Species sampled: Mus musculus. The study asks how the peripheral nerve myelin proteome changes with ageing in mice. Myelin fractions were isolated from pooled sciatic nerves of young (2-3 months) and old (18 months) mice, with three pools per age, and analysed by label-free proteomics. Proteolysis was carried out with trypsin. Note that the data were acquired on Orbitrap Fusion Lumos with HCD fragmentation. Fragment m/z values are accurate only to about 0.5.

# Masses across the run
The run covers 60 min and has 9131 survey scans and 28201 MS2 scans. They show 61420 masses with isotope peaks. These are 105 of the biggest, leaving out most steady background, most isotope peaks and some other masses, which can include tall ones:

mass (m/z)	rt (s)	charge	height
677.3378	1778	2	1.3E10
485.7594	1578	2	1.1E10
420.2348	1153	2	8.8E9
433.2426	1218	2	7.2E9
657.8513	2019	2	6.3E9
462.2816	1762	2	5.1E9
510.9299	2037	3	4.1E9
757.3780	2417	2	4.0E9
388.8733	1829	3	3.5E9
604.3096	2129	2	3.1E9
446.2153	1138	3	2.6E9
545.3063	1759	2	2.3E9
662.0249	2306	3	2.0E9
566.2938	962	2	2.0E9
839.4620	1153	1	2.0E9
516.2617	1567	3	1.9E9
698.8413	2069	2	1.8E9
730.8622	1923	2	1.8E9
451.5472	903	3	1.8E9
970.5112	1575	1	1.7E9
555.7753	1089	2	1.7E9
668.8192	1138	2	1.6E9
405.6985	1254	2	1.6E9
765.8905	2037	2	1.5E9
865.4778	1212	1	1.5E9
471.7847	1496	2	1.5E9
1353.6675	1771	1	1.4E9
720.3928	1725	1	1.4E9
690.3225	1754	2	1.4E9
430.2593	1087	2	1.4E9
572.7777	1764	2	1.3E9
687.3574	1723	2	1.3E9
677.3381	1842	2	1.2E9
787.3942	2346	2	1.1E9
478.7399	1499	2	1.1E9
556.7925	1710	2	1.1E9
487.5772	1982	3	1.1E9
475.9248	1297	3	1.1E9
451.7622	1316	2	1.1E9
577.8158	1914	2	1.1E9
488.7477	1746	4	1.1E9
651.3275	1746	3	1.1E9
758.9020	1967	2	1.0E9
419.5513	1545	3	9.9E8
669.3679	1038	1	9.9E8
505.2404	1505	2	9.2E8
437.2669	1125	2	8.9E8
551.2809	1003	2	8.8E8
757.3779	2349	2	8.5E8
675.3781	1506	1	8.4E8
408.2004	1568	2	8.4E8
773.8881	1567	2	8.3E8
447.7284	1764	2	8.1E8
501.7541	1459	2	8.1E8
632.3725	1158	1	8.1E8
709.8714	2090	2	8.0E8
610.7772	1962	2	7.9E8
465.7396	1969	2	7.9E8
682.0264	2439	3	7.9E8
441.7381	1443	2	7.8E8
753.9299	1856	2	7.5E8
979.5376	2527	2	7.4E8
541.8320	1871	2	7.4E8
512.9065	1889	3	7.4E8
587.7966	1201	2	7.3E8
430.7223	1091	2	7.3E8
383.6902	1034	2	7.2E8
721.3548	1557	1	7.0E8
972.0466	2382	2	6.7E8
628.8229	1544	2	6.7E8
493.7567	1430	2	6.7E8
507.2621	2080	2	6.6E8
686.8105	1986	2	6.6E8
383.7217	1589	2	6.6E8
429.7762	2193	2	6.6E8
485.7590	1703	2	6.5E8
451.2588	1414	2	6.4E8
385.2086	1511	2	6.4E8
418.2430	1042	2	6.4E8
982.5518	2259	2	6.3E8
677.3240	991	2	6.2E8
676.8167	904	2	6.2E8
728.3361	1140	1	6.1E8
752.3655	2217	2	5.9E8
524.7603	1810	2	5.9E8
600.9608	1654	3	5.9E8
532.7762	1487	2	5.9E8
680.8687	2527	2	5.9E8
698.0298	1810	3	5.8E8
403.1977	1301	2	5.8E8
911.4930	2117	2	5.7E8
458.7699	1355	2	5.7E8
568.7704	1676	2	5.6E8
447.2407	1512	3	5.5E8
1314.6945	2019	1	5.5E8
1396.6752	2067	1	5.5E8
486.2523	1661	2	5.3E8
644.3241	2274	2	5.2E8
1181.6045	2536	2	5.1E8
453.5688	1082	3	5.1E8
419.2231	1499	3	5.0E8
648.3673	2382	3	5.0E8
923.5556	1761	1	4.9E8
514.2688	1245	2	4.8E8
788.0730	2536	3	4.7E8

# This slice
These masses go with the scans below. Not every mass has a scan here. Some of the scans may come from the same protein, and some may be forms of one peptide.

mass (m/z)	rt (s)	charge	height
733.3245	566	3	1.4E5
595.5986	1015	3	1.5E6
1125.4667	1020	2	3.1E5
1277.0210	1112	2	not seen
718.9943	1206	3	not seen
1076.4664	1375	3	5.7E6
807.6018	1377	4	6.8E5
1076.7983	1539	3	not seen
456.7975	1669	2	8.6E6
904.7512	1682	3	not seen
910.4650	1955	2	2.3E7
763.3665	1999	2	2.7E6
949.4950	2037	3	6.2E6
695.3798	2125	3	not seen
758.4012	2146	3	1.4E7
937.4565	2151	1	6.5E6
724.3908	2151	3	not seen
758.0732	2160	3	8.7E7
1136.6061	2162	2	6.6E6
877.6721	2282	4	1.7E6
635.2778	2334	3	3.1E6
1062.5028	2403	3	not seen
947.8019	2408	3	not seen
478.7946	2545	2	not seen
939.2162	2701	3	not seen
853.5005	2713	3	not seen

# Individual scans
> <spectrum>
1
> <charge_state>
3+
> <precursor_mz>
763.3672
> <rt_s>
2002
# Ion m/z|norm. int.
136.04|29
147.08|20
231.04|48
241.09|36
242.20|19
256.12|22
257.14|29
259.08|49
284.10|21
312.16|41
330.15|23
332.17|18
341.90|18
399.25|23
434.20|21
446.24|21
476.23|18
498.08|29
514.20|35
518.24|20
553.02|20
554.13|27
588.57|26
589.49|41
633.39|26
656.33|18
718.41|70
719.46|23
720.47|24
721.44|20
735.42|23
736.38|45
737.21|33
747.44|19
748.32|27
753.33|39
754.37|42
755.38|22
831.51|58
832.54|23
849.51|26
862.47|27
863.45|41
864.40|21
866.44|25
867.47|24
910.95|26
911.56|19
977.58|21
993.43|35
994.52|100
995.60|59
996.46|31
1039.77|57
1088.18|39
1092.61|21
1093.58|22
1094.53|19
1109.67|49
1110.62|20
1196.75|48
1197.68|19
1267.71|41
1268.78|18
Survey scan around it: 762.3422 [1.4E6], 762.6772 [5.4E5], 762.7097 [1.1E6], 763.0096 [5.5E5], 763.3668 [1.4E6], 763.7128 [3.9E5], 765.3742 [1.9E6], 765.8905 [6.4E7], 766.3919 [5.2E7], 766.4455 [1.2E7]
Proposed peptide: no peptide assigned

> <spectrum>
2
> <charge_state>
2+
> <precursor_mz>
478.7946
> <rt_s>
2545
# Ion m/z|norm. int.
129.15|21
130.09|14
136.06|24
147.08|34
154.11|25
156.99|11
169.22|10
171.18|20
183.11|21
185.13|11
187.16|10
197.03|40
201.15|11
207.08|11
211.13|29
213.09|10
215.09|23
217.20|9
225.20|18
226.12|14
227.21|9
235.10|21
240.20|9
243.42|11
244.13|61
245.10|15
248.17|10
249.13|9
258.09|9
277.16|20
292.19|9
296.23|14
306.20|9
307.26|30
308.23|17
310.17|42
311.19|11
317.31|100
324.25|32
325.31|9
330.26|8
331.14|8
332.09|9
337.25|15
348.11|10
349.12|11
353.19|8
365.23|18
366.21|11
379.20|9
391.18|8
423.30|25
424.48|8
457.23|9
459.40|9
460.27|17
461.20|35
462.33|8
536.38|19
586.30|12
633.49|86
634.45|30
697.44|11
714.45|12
Proposed peptide: [Gln->pyro-Glu]-QLVPLLYK (0.99)
Annotated peaks: {"y1-H2O": 129.15, "immonium Y": 136.06, "y1": 147.08, "a2": 197.03, "b2-H2O": 207.08, "b2": 225.20, "y2-H2O": 292.19, "a3": 296.23, "b3-H2O": 306.20, "b3-NH3": 307.26, "y2": 310.17, "y5²⁺": 317.31, "b3": 324.25, "y3": 423.30, "y3 iso1": 424.48, "y4": 536.38, "y5": 633.49, "y5 iso1": 634.45}

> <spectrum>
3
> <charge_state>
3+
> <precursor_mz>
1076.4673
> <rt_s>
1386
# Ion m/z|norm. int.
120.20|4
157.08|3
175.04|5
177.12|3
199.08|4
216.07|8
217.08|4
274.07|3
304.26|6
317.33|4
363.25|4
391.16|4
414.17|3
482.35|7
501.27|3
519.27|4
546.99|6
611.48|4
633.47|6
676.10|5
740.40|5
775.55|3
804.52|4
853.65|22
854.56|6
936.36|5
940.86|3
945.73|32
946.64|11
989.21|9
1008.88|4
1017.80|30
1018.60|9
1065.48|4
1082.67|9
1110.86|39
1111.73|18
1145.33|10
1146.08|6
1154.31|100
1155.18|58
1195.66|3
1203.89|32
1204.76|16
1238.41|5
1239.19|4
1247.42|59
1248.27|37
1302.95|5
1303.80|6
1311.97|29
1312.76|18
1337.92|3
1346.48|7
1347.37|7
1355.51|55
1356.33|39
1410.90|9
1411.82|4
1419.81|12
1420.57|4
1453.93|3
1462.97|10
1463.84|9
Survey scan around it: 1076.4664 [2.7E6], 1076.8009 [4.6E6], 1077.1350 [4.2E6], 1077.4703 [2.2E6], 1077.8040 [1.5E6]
Proposed peptide: VGFSQSESVSGEGSPSPEEEEEGSGEGASSRR (0.99)
Annotated peaks: {"immonium F": 120.20, "y1": 175.04, "b3": 304.26, "y6²⁺": 317.33, "b4": 391.16, "y10²⁺": 482.35, "b5-H2O": 501.27, "b5": 519.27, "y11²⁺": 546.99, "y12²⁺": 611.48, "y6": 633.47, "y14²⁺": 740.40, "y16²⁺": 853.65, "y18-H2O²⁺": 936.36, "y18²⁺": 945.73, "y19²⁺": 989.21, "y20²⁺": 1017.80, "b11": 1065.48, "y22²⁺": 1110.86, "y23-H2O²⁺ or y23-NH3²⁺": 1145.33, "y23²⁺": 1154.31, "y24²⁺": 1203.89, "y25²⁺": 1247.42, "y26²⁺": 1311.97, "y27²⁺": 1355.51, "y28-NH3²⁺": 1410.90, "y29²⁺": 1462.97}

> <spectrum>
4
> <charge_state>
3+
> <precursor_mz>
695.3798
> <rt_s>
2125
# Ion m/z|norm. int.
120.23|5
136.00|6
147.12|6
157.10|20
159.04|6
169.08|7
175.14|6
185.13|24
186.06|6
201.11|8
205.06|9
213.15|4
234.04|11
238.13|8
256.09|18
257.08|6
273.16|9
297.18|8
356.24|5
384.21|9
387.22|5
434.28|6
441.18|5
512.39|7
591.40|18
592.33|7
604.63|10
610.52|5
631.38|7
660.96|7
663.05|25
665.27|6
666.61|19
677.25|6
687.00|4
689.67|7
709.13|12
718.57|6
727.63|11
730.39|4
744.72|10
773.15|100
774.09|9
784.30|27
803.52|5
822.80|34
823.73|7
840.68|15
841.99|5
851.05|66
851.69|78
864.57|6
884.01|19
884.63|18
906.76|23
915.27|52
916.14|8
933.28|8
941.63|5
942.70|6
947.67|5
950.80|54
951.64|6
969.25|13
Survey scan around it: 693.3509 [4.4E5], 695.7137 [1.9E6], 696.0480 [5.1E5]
Proposed peptide: SPAQGVGASVSALRPDLGFVR (0.99)
Annotated peaks: {"immonium F": 120.23, "a2 or y1-H2O": 157.10, "y1": 175.14, "b2": 185.13, "b3-H2O": 238.13, "b3": 256.09, "b4": 384.21, "b5": 441.18, "y5": 591.40, "y5 iso1": 592.33, "y20³⁺": 666.61, "y13²⁺": 709.13, "y14²⁺": 744.72, "y15²⁺": 773.15, "y7": 803.52, "y16²⁺": 822.80, "y17²⁺": 851.05, "y18²⁺": 915.27, "y19²⁺": 950.80}

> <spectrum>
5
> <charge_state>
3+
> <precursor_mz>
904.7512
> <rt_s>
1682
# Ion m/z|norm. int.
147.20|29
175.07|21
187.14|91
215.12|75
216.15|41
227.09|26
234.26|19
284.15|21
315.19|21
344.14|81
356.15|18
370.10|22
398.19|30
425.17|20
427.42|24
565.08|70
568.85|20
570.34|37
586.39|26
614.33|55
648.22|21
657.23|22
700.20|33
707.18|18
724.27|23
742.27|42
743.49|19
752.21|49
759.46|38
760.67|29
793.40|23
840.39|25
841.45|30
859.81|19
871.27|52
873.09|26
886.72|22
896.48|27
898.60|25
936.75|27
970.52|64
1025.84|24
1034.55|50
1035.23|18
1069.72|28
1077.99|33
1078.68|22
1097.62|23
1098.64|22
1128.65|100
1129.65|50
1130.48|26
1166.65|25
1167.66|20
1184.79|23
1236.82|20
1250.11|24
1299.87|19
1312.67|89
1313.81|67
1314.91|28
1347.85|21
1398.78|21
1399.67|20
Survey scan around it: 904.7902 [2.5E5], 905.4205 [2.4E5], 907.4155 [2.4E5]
Proposed peptide: DVELTSPVSSHAEYQVVEGDGDGGHK (0.99)
Annotated peaks: {"y1": 147.20, "a2": 187.14, "b2": 215.12, "y2": 284.15, "b3": 344.14, "y4": 398.19, "y6": 570.34, "y8-H2O or b7-H2O": 724.27, "y8": 742.27, "y16-H2O²⁺": 840.39, "b8": 841.45, "y9": 871.27, "y18²⁺": 936.75, "y10": 970.52, "y20²⁺": 1034.55, "y21²⁺": 1077.99, "y22²⁺": 1128.65}

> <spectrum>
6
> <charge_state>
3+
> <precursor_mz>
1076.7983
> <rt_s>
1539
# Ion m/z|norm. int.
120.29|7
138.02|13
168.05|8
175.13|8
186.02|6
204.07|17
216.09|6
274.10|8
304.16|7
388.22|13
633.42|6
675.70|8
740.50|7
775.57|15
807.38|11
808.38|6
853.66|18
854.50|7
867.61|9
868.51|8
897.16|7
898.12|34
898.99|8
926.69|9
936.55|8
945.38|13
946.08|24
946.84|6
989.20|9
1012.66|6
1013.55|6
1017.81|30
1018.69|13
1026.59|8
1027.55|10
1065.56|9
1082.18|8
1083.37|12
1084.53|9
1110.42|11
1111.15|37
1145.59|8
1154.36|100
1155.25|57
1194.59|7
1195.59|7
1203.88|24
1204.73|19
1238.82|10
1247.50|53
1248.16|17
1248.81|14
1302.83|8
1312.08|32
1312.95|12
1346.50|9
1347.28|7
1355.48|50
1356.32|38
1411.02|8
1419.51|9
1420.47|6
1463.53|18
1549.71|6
Proposed peptide: unassigned

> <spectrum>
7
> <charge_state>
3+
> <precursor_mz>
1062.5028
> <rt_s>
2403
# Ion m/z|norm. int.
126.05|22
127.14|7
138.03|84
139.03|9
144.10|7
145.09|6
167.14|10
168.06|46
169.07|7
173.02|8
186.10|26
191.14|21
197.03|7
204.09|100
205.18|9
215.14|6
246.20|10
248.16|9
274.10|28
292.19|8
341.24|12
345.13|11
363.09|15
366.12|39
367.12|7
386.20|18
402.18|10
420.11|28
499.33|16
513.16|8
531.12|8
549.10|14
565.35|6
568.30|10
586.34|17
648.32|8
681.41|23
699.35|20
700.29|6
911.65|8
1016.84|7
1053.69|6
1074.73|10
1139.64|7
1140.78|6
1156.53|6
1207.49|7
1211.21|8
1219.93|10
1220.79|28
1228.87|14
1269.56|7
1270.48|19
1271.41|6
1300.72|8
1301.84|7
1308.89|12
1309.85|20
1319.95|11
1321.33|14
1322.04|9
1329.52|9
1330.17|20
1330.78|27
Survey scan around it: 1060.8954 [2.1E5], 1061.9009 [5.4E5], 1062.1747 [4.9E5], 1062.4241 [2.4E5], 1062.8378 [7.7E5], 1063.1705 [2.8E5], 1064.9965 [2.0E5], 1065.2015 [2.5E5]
Proposed peptide: TFHLSLPDVELTSPVSSHAEYQVVEGDGDG (0.99)
Annotated peaks: {"y2-H2O": 173.02, "y2": 191.14, "y3": 248.16, "y4-H2O": 345.13, "y4": 363.09, "b3": 386.20, "y5-H2O": 402.18, "y5": 420.11, "b4": 499.33, "y6-H2O": 531.12, "y6": 549.10, "b5-H2O": 568.30, "b5": 586.34, "y7": 648.32, "b6-H2O": 681.41, "b6": 699.35, "b6 iso1": 700.29, "b20²⁺": 1074.73, "b10": 1139.64, "b10 iso1": 1140.78, "b21²⁺": 1156.53, "b22-H2O²⁺": 1211.21, "b22²⁺": 1219.93, "b23²⁺": 1269.56, "y25²⁺": 1300.72}

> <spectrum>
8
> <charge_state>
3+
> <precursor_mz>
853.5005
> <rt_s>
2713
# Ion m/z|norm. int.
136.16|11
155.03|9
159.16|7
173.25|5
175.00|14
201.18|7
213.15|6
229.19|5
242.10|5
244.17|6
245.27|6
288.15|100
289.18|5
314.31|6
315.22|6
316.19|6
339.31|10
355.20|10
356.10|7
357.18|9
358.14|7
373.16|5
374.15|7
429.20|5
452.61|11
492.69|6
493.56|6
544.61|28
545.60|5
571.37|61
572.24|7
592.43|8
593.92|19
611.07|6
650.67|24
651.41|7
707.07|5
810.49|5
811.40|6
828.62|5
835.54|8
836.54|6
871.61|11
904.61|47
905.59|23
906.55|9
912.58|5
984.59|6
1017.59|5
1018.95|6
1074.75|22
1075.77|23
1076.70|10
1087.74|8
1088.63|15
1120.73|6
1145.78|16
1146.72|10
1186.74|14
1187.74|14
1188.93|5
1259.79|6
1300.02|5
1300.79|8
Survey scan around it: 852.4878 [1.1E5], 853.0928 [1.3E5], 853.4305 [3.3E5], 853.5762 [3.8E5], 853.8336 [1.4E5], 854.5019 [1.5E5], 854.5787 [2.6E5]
Proposed peptide: LPYVALDVICVLLAGLPFAILTSR at M+1 (0.99)
Annotated peaks: {"immonium Y": 136.16, "y2-H2O": 244.17, "y2-NH3": 245.27, "b3": 374.15, "y5-H2O": 571.37, "y5-H2O iso1": 572.24, "b11²⁺": 593.92, "b12²⁺": 650.67, "b13²⁺": 707.07, "b8": 871.61, "y8": 904.61, "y8 iso1": 905.59, "b9": 984.59, "y9": 1017.59, "y10": 1074.75, "b10": 1087.74, "y11": 1145.78, "y11 iso1": 1146.72, "b11": 1186.74}

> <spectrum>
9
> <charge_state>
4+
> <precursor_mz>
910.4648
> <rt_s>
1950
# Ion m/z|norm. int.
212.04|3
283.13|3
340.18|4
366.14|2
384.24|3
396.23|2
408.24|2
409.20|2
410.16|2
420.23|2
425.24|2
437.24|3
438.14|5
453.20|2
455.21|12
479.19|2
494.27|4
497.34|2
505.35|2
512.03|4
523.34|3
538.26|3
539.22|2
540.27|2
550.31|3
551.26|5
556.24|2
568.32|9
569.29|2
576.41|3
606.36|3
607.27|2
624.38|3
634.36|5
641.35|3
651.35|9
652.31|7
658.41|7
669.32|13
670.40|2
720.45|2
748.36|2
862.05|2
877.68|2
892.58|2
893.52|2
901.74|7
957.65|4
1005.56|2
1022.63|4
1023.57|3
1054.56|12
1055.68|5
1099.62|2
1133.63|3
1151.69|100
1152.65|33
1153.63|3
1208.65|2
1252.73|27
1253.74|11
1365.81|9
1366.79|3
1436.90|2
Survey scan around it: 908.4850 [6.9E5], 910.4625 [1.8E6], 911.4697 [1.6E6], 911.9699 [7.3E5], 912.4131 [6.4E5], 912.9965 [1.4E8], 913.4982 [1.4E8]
Proposed peptide: SPKPPVPPALDPSSNGSQQPATVTFDPANVHVETR at M+1 (0.85)
Annotated peaks: {"b4": 410.16, "b11²⁺": 550.31, "b6": 606.36, "y5-NH3": 624.38, "y5": 641.35, "y16²⁺": 877.68, "y9": 1022.63, "y9 iso1": 1023.57, "b11": 1099.62, "y33³⁺": 1151.69}

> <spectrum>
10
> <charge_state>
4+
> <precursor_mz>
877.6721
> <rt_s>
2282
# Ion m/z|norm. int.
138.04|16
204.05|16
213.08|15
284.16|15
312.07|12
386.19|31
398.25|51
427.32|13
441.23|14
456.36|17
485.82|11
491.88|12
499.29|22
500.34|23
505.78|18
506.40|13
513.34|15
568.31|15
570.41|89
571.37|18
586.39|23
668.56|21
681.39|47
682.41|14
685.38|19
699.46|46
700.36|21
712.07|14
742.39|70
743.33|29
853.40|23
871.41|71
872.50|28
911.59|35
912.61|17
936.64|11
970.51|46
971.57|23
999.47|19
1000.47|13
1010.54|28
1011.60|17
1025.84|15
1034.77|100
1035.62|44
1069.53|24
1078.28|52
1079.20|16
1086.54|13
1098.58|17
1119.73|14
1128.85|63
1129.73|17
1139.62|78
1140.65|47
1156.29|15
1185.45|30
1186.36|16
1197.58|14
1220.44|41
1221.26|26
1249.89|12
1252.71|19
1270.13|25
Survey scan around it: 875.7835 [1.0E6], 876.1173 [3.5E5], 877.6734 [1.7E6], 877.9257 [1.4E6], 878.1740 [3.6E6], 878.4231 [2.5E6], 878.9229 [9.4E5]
Compared with scan 7, this peptide measures about 322.17 Da heavier. Shared peaks include that scan's b3, b4, b5, b6, b10 and b21²⁺. Shifted by that mass: scan 7's y2 to 513.34 (y5 here), y3 to 570.41 (y6 here), y4 to 685.38 (y7 here), y5 to 742.39 (y8 here), y6 to 871.41 (y9 here).
Proposed peptide: TFHLSLPDVELTSPVSSHAEYQVVEGDGDGGHK (0.99)
Annotated peaks: {"y2": 284.16, "b3": 386.19, "y4": 398.25, "b8²⁺": 456.36, "y10²⁺": 485.82, "b4": 499.29, "b9²⁺": 505.78, "y5": 513.34, "b5-H2O": 568.31, "y6": 570.41, "y6 iso1": 571.37, "b5": 586.39, "y7": 685.38, "b6": 699.46, "b6 iso1": 700.36, "y8": 742.39, "y8 iso1": 743.33, "y9-H2O": 853.40, "y9": 871.41, "y9 iso1": 872.50, "b8": 911.59, "b8 iso1": 912.61, "y18²⁺": 936.64, "y10": 970.51, "y10 iso1": 971.57, "b28³⁺": 999.47, "b9": 1010.54, "b9 iso1": 1011.60, "y20²⁺": 1034.77, "y11": 1069.53, "y21²⁺": 1078.28, "y22-H2O²⁺": 1119.73, "y22²⁺": 1128.85, "b10": 1139.62, "b10 iso1": 1140.65, "b21²⁺": 1156.29, "y23²⁺": 1185.45, "y12": 1197.58, "b22²⁺": 1220.44, "y24²⁺": 1249.89, "b11": 1252.71}

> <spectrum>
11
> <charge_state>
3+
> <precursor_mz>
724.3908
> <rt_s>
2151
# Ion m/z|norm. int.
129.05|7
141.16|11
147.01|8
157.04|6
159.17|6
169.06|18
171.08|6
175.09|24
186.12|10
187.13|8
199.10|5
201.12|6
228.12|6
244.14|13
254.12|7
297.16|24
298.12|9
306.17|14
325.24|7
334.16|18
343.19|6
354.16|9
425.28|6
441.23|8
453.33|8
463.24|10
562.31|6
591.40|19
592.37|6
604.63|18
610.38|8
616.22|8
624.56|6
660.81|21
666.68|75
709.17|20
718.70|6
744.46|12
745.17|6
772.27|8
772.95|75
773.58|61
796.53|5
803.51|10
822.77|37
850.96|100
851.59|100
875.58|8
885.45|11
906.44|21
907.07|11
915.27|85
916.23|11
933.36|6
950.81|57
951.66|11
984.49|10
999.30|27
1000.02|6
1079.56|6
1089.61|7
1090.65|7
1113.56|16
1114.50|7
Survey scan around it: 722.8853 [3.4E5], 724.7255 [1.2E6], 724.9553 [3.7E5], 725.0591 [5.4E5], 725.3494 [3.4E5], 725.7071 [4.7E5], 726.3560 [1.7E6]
Against scan 4, this peptide measures about 87.03 Da heavier. The peaks in common include that scan's y13²⁺, y14²⁺, y15²⁺, y16²⁺, y17²⁺, y18²⁺, y19²⁺ and y20³⁺. Moved by the same mass: that scan's b3 to 343.19 (b4 here).
Proposed peptide: SSPAQGVGASVSALRPDLGFVR (0.99)
Annotated peaks: {"a2": 147.01, "y1 or b2": 175.09, "a3": 244.14, "b3-H2O": 254.12, "b4-H2O": 325.24, "b4": 343.19, "b5-H2O": 453.33, "y5": 591.40, "y5 iso1": 592.37, "y11²⁺": 616.22, "y20³⁺": 666.68, "y13²⁺": 709.17, "p-H2O³⁺": 718.70, "y14²⁺": 744.46, "y15²⁺": 772.95, "y7": 803.51, "y16²⁺": 822.77, "y17²⁺": 850.96, "y18²⁺": 915.27, "y19²⁺": 950.81, "y20²⁺ or b21²⁺": 999.30}

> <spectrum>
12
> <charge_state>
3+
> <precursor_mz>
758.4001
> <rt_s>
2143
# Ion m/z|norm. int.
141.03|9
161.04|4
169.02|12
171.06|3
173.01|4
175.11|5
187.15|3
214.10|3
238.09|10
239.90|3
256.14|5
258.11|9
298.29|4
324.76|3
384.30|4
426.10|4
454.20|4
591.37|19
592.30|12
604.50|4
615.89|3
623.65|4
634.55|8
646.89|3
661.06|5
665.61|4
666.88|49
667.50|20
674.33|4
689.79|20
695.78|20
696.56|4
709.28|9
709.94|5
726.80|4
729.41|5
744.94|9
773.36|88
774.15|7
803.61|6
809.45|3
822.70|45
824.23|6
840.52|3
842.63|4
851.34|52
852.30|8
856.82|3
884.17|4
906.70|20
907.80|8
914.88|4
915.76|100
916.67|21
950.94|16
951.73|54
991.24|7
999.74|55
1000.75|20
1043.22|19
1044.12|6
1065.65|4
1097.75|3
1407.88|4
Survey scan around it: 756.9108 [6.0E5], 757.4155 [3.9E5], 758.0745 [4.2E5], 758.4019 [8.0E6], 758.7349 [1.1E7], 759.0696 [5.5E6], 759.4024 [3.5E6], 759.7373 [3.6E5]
Proposed peptide: unassigned

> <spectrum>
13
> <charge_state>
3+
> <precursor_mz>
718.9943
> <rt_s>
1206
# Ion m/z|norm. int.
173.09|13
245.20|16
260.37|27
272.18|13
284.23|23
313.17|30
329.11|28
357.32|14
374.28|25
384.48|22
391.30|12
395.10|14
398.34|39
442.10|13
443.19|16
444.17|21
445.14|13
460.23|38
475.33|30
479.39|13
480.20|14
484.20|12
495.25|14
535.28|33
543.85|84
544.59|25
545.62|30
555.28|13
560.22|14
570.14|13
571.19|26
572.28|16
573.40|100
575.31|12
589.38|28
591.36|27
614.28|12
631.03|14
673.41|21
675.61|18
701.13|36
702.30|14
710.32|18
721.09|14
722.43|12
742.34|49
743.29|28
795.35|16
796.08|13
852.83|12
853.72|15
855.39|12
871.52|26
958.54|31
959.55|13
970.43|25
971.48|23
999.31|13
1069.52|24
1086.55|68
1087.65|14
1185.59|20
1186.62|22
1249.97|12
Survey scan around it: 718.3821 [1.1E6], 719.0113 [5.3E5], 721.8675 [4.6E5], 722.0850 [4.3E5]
Relative to scan 5, the neutral mass is about 557.27 Da lighter. Recurring here: scan 5's y4, y8, y9 and y10.
Proposed peptide: SPVSSHAEYQVVEGDGDGGHK (0.90)
Annotated peaks: {"y2 or b3": 284.23, "y4": 398.34, "y5-H2O": 495.25, "y11²⁺": 535.28, "b10²⁺": 543.85, "y8": 742.34, "y8 iso1": 743.29, "b8": 795.35, "y9": 871.52, "b9": 958.54, "b9 iso1": 959.55, "y10": 970.43, "y11": 1069.52, "b10": 1086.55, "b10 iso1": 1087.65, "b11": 1185.59}

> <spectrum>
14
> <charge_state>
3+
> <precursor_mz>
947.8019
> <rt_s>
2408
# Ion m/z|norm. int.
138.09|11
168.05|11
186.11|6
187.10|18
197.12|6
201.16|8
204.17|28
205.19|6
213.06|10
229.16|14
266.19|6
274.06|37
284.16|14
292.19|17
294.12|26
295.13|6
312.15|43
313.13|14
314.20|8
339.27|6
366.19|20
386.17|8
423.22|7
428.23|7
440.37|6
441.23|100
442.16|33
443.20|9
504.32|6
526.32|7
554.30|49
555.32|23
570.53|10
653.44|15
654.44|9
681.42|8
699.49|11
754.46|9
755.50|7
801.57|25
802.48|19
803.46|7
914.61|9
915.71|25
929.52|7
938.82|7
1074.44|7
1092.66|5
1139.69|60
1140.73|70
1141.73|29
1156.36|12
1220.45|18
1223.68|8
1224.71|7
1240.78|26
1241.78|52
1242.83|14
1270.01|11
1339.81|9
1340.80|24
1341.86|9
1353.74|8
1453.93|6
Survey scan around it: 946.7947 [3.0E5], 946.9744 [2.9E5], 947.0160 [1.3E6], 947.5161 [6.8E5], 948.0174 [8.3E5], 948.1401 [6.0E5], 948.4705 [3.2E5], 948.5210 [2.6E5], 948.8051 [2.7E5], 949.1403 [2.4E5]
Against scan 7, this peptide measures about 344.10 Da lighter. Shared peaks include that scan's b3, b6, b10, b20²⁺, b21²⁺ and b23²⁺.
Proposed peptide: TFHLSLPDVELTSPVSSHAEYQVVEG (0.80)
Annotated peaks: {"y2-H2O": 187.10, "b5²⁺": 294.12, "b3": 386.17, "b10²⁺": 570.53, "b6-H2O": 681.42, "b6": 699.49, "b20²⁺": 1074.44, "b10": 1139.69, "b21²⁺": 1156.36, "b22²⁺ or y23-NH3²⁺": 1220.45, "b23²⁺": 1270.01, "b12": 1353.74}

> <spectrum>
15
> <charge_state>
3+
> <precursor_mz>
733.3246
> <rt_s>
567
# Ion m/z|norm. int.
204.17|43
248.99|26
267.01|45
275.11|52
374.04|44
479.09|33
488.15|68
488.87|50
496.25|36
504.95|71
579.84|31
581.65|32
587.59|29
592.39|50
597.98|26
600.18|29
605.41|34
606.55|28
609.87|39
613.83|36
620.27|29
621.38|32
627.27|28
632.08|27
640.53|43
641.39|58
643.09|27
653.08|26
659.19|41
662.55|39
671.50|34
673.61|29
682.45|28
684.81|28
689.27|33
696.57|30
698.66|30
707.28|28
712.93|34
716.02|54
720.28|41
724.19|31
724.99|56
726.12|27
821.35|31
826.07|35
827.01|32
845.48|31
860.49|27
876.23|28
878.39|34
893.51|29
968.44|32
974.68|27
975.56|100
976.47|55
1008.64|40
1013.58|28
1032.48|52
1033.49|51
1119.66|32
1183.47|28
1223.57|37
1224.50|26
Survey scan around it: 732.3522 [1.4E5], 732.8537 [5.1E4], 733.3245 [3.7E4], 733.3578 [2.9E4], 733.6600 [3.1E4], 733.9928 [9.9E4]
Proposed peptide: EHPAGGASGEDASGPGTQSETAGK (0.99)
Annotated peaks: {"y2": 204.17, "b2-H2O": 248.99, "b2": 267.01, "y3": 275.11, "y6": 592.39, "b7": 620.27, "y14²⁺": 653.08, "b16²⁺ or b8-H2O": 689.27, "b8": 707.28, "y7": 720.28, "y8": 821.35, "y9-H2O": 860.49, "y9": 878.39, "b10": 893.51, "y10": 975.56, "y10 iso1": 976.47, "y11": 1032.48, "y12": 1119.66, "b14": 1223.57, "b14 iso1": 1224.50}

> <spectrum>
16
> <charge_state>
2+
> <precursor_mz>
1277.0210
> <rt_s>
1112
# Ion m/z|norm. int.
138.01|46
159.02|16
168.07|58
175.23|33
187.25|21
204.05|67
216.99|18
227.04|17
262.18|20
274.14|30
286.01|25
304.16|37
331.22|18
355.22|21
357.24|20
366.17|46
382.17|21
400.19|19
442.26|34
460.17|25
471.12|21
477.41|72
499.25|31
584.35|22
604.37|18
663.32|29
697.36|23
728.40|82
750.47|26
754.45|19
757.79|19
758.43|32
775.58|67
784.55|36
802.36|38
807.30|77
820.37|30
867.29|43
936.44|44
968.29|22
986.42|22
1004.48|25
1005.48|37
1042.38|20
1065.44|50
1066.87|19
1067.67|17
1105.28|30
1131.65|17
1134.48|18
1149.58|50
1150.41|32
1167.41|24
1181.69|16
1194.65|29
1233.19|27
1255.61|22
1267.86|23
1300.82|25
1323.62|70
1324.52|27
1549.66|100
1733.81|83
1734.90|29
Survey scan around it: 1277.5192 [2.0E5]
Proposed peptide: SESVSGEGSPSPEEEEEGSGEGASSR (0.99)
Annotated peaks: {"y1": 175.23, "b2": 216.99, "y2": 262.18, "b3-H2O": 286.01, "b3": 304.16, "y3-H2O": 331.22, "y5-NH3": 460.17, "y5": 477.41, "y7": 663.32, "y8": 750.47, "y15²⁺": 775.58, "b9-H2O": 802.36, "y9": 807.30, "b9": 820.37, "y17²⁺": 867.29, "y10": 936.44, "b11-H2O": 986.42, "b11": 1004.48, "y11": 1065.44, "y12": 1194.65, "p-H2O²⁺": 1267.86, "y13": 1323.62, "y13 iso1": 1324.52, "y15": 1549.66, "y17": 1733.81, "y17 iso1": 1734.90}

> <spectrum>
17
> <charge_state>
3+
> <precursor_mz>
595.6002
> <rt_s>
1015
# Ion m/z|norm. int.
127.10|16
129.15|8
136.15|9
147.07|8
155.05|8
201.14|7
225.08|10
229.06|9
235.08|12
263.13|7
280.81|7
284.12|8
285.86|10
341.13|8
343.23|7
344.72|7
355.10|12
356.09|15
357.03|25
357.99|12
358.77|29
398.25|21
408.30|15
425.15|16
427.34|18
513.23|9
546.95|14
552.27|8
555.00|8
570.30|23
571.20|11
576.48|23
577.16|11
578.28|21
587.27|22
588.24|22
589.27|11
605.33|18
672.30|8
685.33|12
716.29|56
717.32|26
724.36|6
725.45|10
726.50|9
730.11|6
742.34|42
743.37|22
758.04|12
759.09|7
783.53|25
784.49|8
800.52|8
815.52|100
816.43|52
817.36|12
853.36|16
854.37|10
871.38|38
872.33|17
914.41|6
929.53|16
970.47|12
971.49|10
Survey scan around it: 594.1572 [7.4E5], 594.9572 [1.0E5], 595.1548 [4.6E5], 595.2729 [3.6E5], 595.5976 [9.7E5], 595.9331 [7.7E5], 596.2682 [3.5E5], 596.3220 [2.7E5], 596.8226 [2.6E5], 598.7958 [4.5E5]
Relative to scan 13, this peptide measures about 370.18 Da lighter. The peaks in common include scan 13's y4, y8, y9 and y10. Shifted by that mass, divided by the ion's charge: that scan's b8 to 425.15 (b4 here), b10 to 716.29 (b6 here), b10²⁺ to 358.77 (b6²⁺ here), b11 to 815.52 (b7 here).
Proposed peptide: SHAEYQVVEGDGDGGHK (0.99)
Annotated peaks: {"y1-H2O": 129.15, "immonium Y": 136.15, "y1": 147.07, "b2": 225.08, "y2": 284.12, "y3": 341.13, "y7²⁺": 343.23, "b6²⁺": 358.77, "y4": 398.25, "b7²⁺": 408.30, "b4": 425.15, "y9-H2O²⁺": 427.34, "y5": 513.23, "y6-H2O": 552.27, "y6": 570.30, "y6 iso1": 571.20, "y7": 685.33, "b6": 716.29, "b6 iso1": 717.32, "y8-H2O": 724.36, "y8": 742.34, "y8 iso1": 743.37, "b7": 815.52, "b7 iso1": 816.43, "y9-H2O": 853.36, "y9-H2O iso1": 854.37, "y9": 871.38, "y9 iso1": 872.33, "b8": 914.41, "y10": 970.47}

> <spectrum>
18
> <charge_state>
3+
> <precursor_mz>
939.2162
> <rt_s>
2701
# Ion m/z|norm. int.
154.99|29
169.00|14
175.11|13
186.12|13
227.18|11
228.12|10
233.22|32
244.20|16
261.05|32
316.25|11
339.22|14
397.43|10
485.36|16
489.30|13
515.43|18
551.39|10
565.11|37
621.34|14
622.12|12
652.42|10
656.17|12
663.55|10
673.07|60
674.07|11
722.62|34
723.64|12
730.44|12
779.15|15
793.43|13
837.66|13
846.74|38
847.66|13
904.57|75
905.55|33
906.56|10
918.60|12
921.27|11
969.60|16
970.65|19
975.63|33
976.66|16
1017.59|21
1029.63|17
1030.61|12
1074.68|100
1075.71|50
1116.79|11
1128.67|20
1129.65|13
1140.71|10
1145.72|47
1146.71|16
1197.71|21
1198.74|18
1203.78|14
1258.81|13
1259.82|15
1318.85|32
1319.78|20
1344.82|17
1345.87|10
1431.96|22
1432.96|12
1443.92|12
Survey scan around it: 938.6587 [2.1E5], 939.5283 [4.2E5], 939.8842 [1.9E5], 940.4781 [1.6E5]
Proposed peptide: TRLPYVALDVICVLLAGLPFAILTSR at M+1 (0.99)
Annotated peaks: {"y1": 175.11, "b3²⁺": 186.12, "y2-H2O": 244.20, "b5²⁺": 316.25, "b9²⁺": 515.43, "b10²⁺": 565.11, "b11²⁺": 621.34, "b12²⁺": 673.07, "b13²⁺": 722.62, "b6": 730.44, "b14²⁺": 779.15, "y8": 904.57, "y8 iso1": 905.55, "y9": 1017.59, "b9": 1029.63, "b9 iso1": 1030.61, "y10": 1074.68, "y10 iso1": 1075.71, "b10": 1128.67, "b10 iso1": 1129.65, "y11": 1145.72, "y11 iso1": 1146.71, "y12": 1258.81, "b12": 1344.82, "b12 iso1": 1345.87, "b13": 1443.92}

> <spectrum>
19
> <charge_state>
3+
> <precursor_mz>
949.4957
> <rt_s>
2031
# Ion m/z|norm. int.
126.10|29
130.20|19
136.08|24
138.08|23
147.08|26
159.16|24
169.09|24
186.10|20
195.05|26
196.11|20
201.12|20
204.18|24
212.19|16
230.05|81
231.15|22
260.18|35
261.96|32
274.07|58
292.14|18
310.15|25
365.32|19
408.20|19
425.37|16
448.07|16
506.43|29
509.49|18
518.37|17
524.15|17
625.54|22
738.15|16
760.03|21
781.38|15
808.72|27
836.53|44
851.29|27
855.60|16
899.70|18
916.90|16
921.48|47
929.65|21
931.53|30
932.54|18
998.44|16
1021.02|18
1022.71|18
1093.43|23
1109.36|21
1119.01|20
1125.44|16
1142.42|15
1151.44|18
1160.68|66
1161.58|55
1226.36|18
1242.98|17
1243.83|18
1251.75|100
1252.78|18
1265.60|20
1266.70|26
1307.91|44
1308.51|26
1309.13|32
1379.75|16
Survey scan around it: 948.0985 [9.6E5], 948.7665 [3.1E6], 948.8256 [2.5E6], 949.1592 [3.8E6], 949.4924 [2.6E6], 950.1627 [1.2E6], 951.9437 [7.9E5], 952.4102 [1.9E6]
Proposed peptide: no peptide assigned

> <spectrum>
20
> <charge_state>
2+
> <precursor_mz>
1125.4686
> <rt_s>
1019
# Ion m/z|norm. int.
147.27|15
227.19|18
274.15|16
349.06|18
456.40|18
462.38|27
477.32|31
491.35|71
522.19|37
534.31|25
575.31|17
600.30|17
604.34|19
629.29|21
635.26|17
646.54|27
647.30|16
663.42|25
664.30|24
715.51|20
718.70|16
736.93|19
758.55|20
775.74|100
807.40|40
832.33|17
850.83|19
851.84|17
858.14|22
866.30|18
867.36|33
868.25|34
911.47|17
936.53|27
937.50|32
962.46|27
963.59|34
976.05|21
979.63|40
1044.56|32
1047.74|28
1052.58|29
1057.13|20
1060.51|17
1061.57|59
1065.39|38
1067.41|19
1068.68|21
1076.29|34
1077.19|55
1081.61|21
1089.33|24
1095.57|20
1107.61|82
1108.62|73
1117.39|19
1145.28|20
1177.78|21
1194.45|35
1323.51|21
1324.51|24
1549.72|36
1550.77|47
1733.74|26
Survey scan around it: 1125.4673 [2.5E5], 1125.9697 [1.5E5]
Against scan 16, this peptide measures about 303.10 Da lighter. The peaks in common include scan 16's y10, y11, y12, y13, y15, y15²⁺, y17 and y17²⁺.
Proposed peptide: VSGEGSPSPEEEEEGSGEGASSR (0.99)
Annotated peaks: {"y3": 349.06, "y5": 477.32, "y7": 663.42, "y15²⁺": 775.74, "y9": 807.40, "y17²⁺": 867.36, "y10": 936.53, "y11": 1065.39, "y22²⁺": 1076.29, "y12": 1194.45, "y13": 1323.51, "y15": 1549.72, "y17": 1733.74}

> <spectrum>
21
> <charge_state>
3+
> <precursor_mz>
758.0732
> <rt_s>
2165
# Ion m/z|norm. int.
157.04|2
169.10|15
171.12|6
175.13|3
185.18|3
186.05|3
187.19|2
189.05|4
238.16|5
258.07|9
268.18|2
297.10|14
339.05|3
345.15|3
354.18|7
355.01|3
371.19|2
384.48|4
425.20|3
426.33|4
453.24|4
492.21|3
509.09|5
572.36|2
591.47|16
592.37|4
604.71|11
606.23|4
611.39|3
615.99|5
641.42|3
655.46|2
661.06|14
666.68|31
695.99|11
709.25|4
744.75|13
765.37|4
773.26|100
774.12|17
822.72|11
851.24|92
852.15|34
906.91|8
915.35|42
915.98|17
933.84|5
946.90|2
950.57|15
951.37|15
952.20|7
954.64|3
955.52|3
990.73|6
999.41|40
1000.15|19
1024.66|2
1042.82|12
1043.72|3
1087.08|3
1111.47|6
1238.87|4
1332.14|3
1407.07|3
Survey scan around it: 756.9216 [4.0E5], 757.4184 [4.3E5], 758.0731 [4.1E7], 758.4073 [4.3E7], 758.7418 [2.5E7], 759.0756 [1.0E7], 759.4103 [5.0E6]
Against scan 11, the neutral mass is about 101.05 Da heavier. Recurring here: that scan's y11²⁺, y14²⁺, y15²⁺, y16²⁺, y17²⁺, y18²⁺, y19²⁺ and y20³⁺.
Proposed peptide: TSSPAQGVGASVSALRPDLGFVR (0.99)
Annotated peaks: {"y1-H2O": 157.04, "b2-H2O": 171.12, "y1": 175.13, "b2": 189.05, "b3-H2O": 258.07, "b5-H2O": 426.33, "y5": 591.47, "y5 iso1": 592.37, "y18-H2O³⁺ or y18-NH3³⁺": 604.71, "b7-H2O": 611.39, "y11²⁺": 615.99, "y20³⁺": 666.68, "y14²⁺": 744.75, "y15²⁺": 773.26, "y16²⁺": 822.72, "y17²⁺": 851.24, "y18²⁺": 915.35, "y19²⁺": 950.57, "y20²⁺": 999.41, "b21²⁺": 1000.15, "y21²⁺": 1042.82}

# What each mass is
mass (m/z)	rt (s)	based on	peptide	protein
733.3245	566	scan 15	EHPAGGASGEDASGPGTQSETAGK	Numa1
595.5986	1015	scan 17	SHAEYQVVEGDGDGGHK	Prx
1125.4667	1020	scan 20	VSGEGSPSPEEEEEGSGEGASSR	Prx
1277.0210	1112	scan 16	SESVSGEGSPSPEEEEEGSGEGASSR	Prx
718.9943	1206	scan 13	SPVSSHAEYQVVEGDGDGGHK	Prx
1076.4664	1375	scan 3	VGFSQSESVSGEGSPSPEEEEEGSGEGASSRR	Prx
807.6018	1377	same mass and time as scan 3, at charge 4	VGFSQSESVSGEGSPSPEEEEEGSGEGASSRR	Prx
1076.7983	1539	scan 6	unassigned	-
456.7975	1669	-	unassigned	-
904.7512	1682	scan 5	DVELTSPVSSHAEYQVVEGDGDGGHK	Prx
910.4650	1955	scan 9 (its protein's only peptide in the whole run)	SPKPPVPPALDPSSNGSQQPATVTFDPANVHVETR at M+1	Ncmap (rests on one peptide)
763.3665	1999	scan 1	unassigned	-
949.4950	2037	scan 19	unassigned	-
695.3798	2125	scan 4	SPAQGVGASVSALRPDLGFVR	Pllp
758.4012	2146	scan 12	unassigned	-
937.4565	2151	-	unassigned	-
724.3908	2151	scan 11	SSPAQGVGASVSALRPDLGFVR	Pllp
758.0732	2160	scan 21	TSSPAQGVGASVSALRPDLGFVR	Pllp
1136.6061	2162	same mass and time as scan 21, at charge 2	TSSPAQGVGASVSALRPDLGFVR	Pllp
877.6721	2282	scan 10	TFHLSLPDVELTSPVSSHAEYQVVEGDGDGGHK	Prx
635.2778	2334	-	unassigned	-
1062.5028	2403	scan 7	TFHLSLPDVELTSPVSSHAEYQVVEGDGDG	Prx
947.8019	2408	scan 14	TFHLSLPDVELTSPVSSHAEYQVVEG (uncertain)	Prx, if the peptide is right
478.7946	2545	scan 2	[Gln->pyro-Glu]-QLVPLLYK	Dhh
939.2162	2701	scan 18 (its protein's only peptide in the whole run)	TRLPYVALDVICVLLAGLPFAILTSR at M+1	Plpp1 (rests on one peptide)
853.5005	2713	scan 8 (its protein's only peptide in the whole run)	LPYVALDVICVLLAGLPFAILTSR at M+1	Plpp1 (rests on one peptide)

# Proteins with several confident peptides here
- Scans 3, 5, 7, 10, 13, 16, 17 and 20: 8 peptides of Periaxin (Prx, O55103). These scans cover residues 1205-1237 and 1270-1301 of its 1391 residues. Scan 14 may belong here too.
- Scans 4, 11 and 21: 3 peptides of Plasmolipin (Pllp, Q9DCU2). These scans cover residues 12-34 of its 182 residues.
- Scans 8 and 18: 2 peptides of Phospholipid phosphatase 1 (Plpp1, Q61469). These scans cover residues 5-30 of its 283 residues.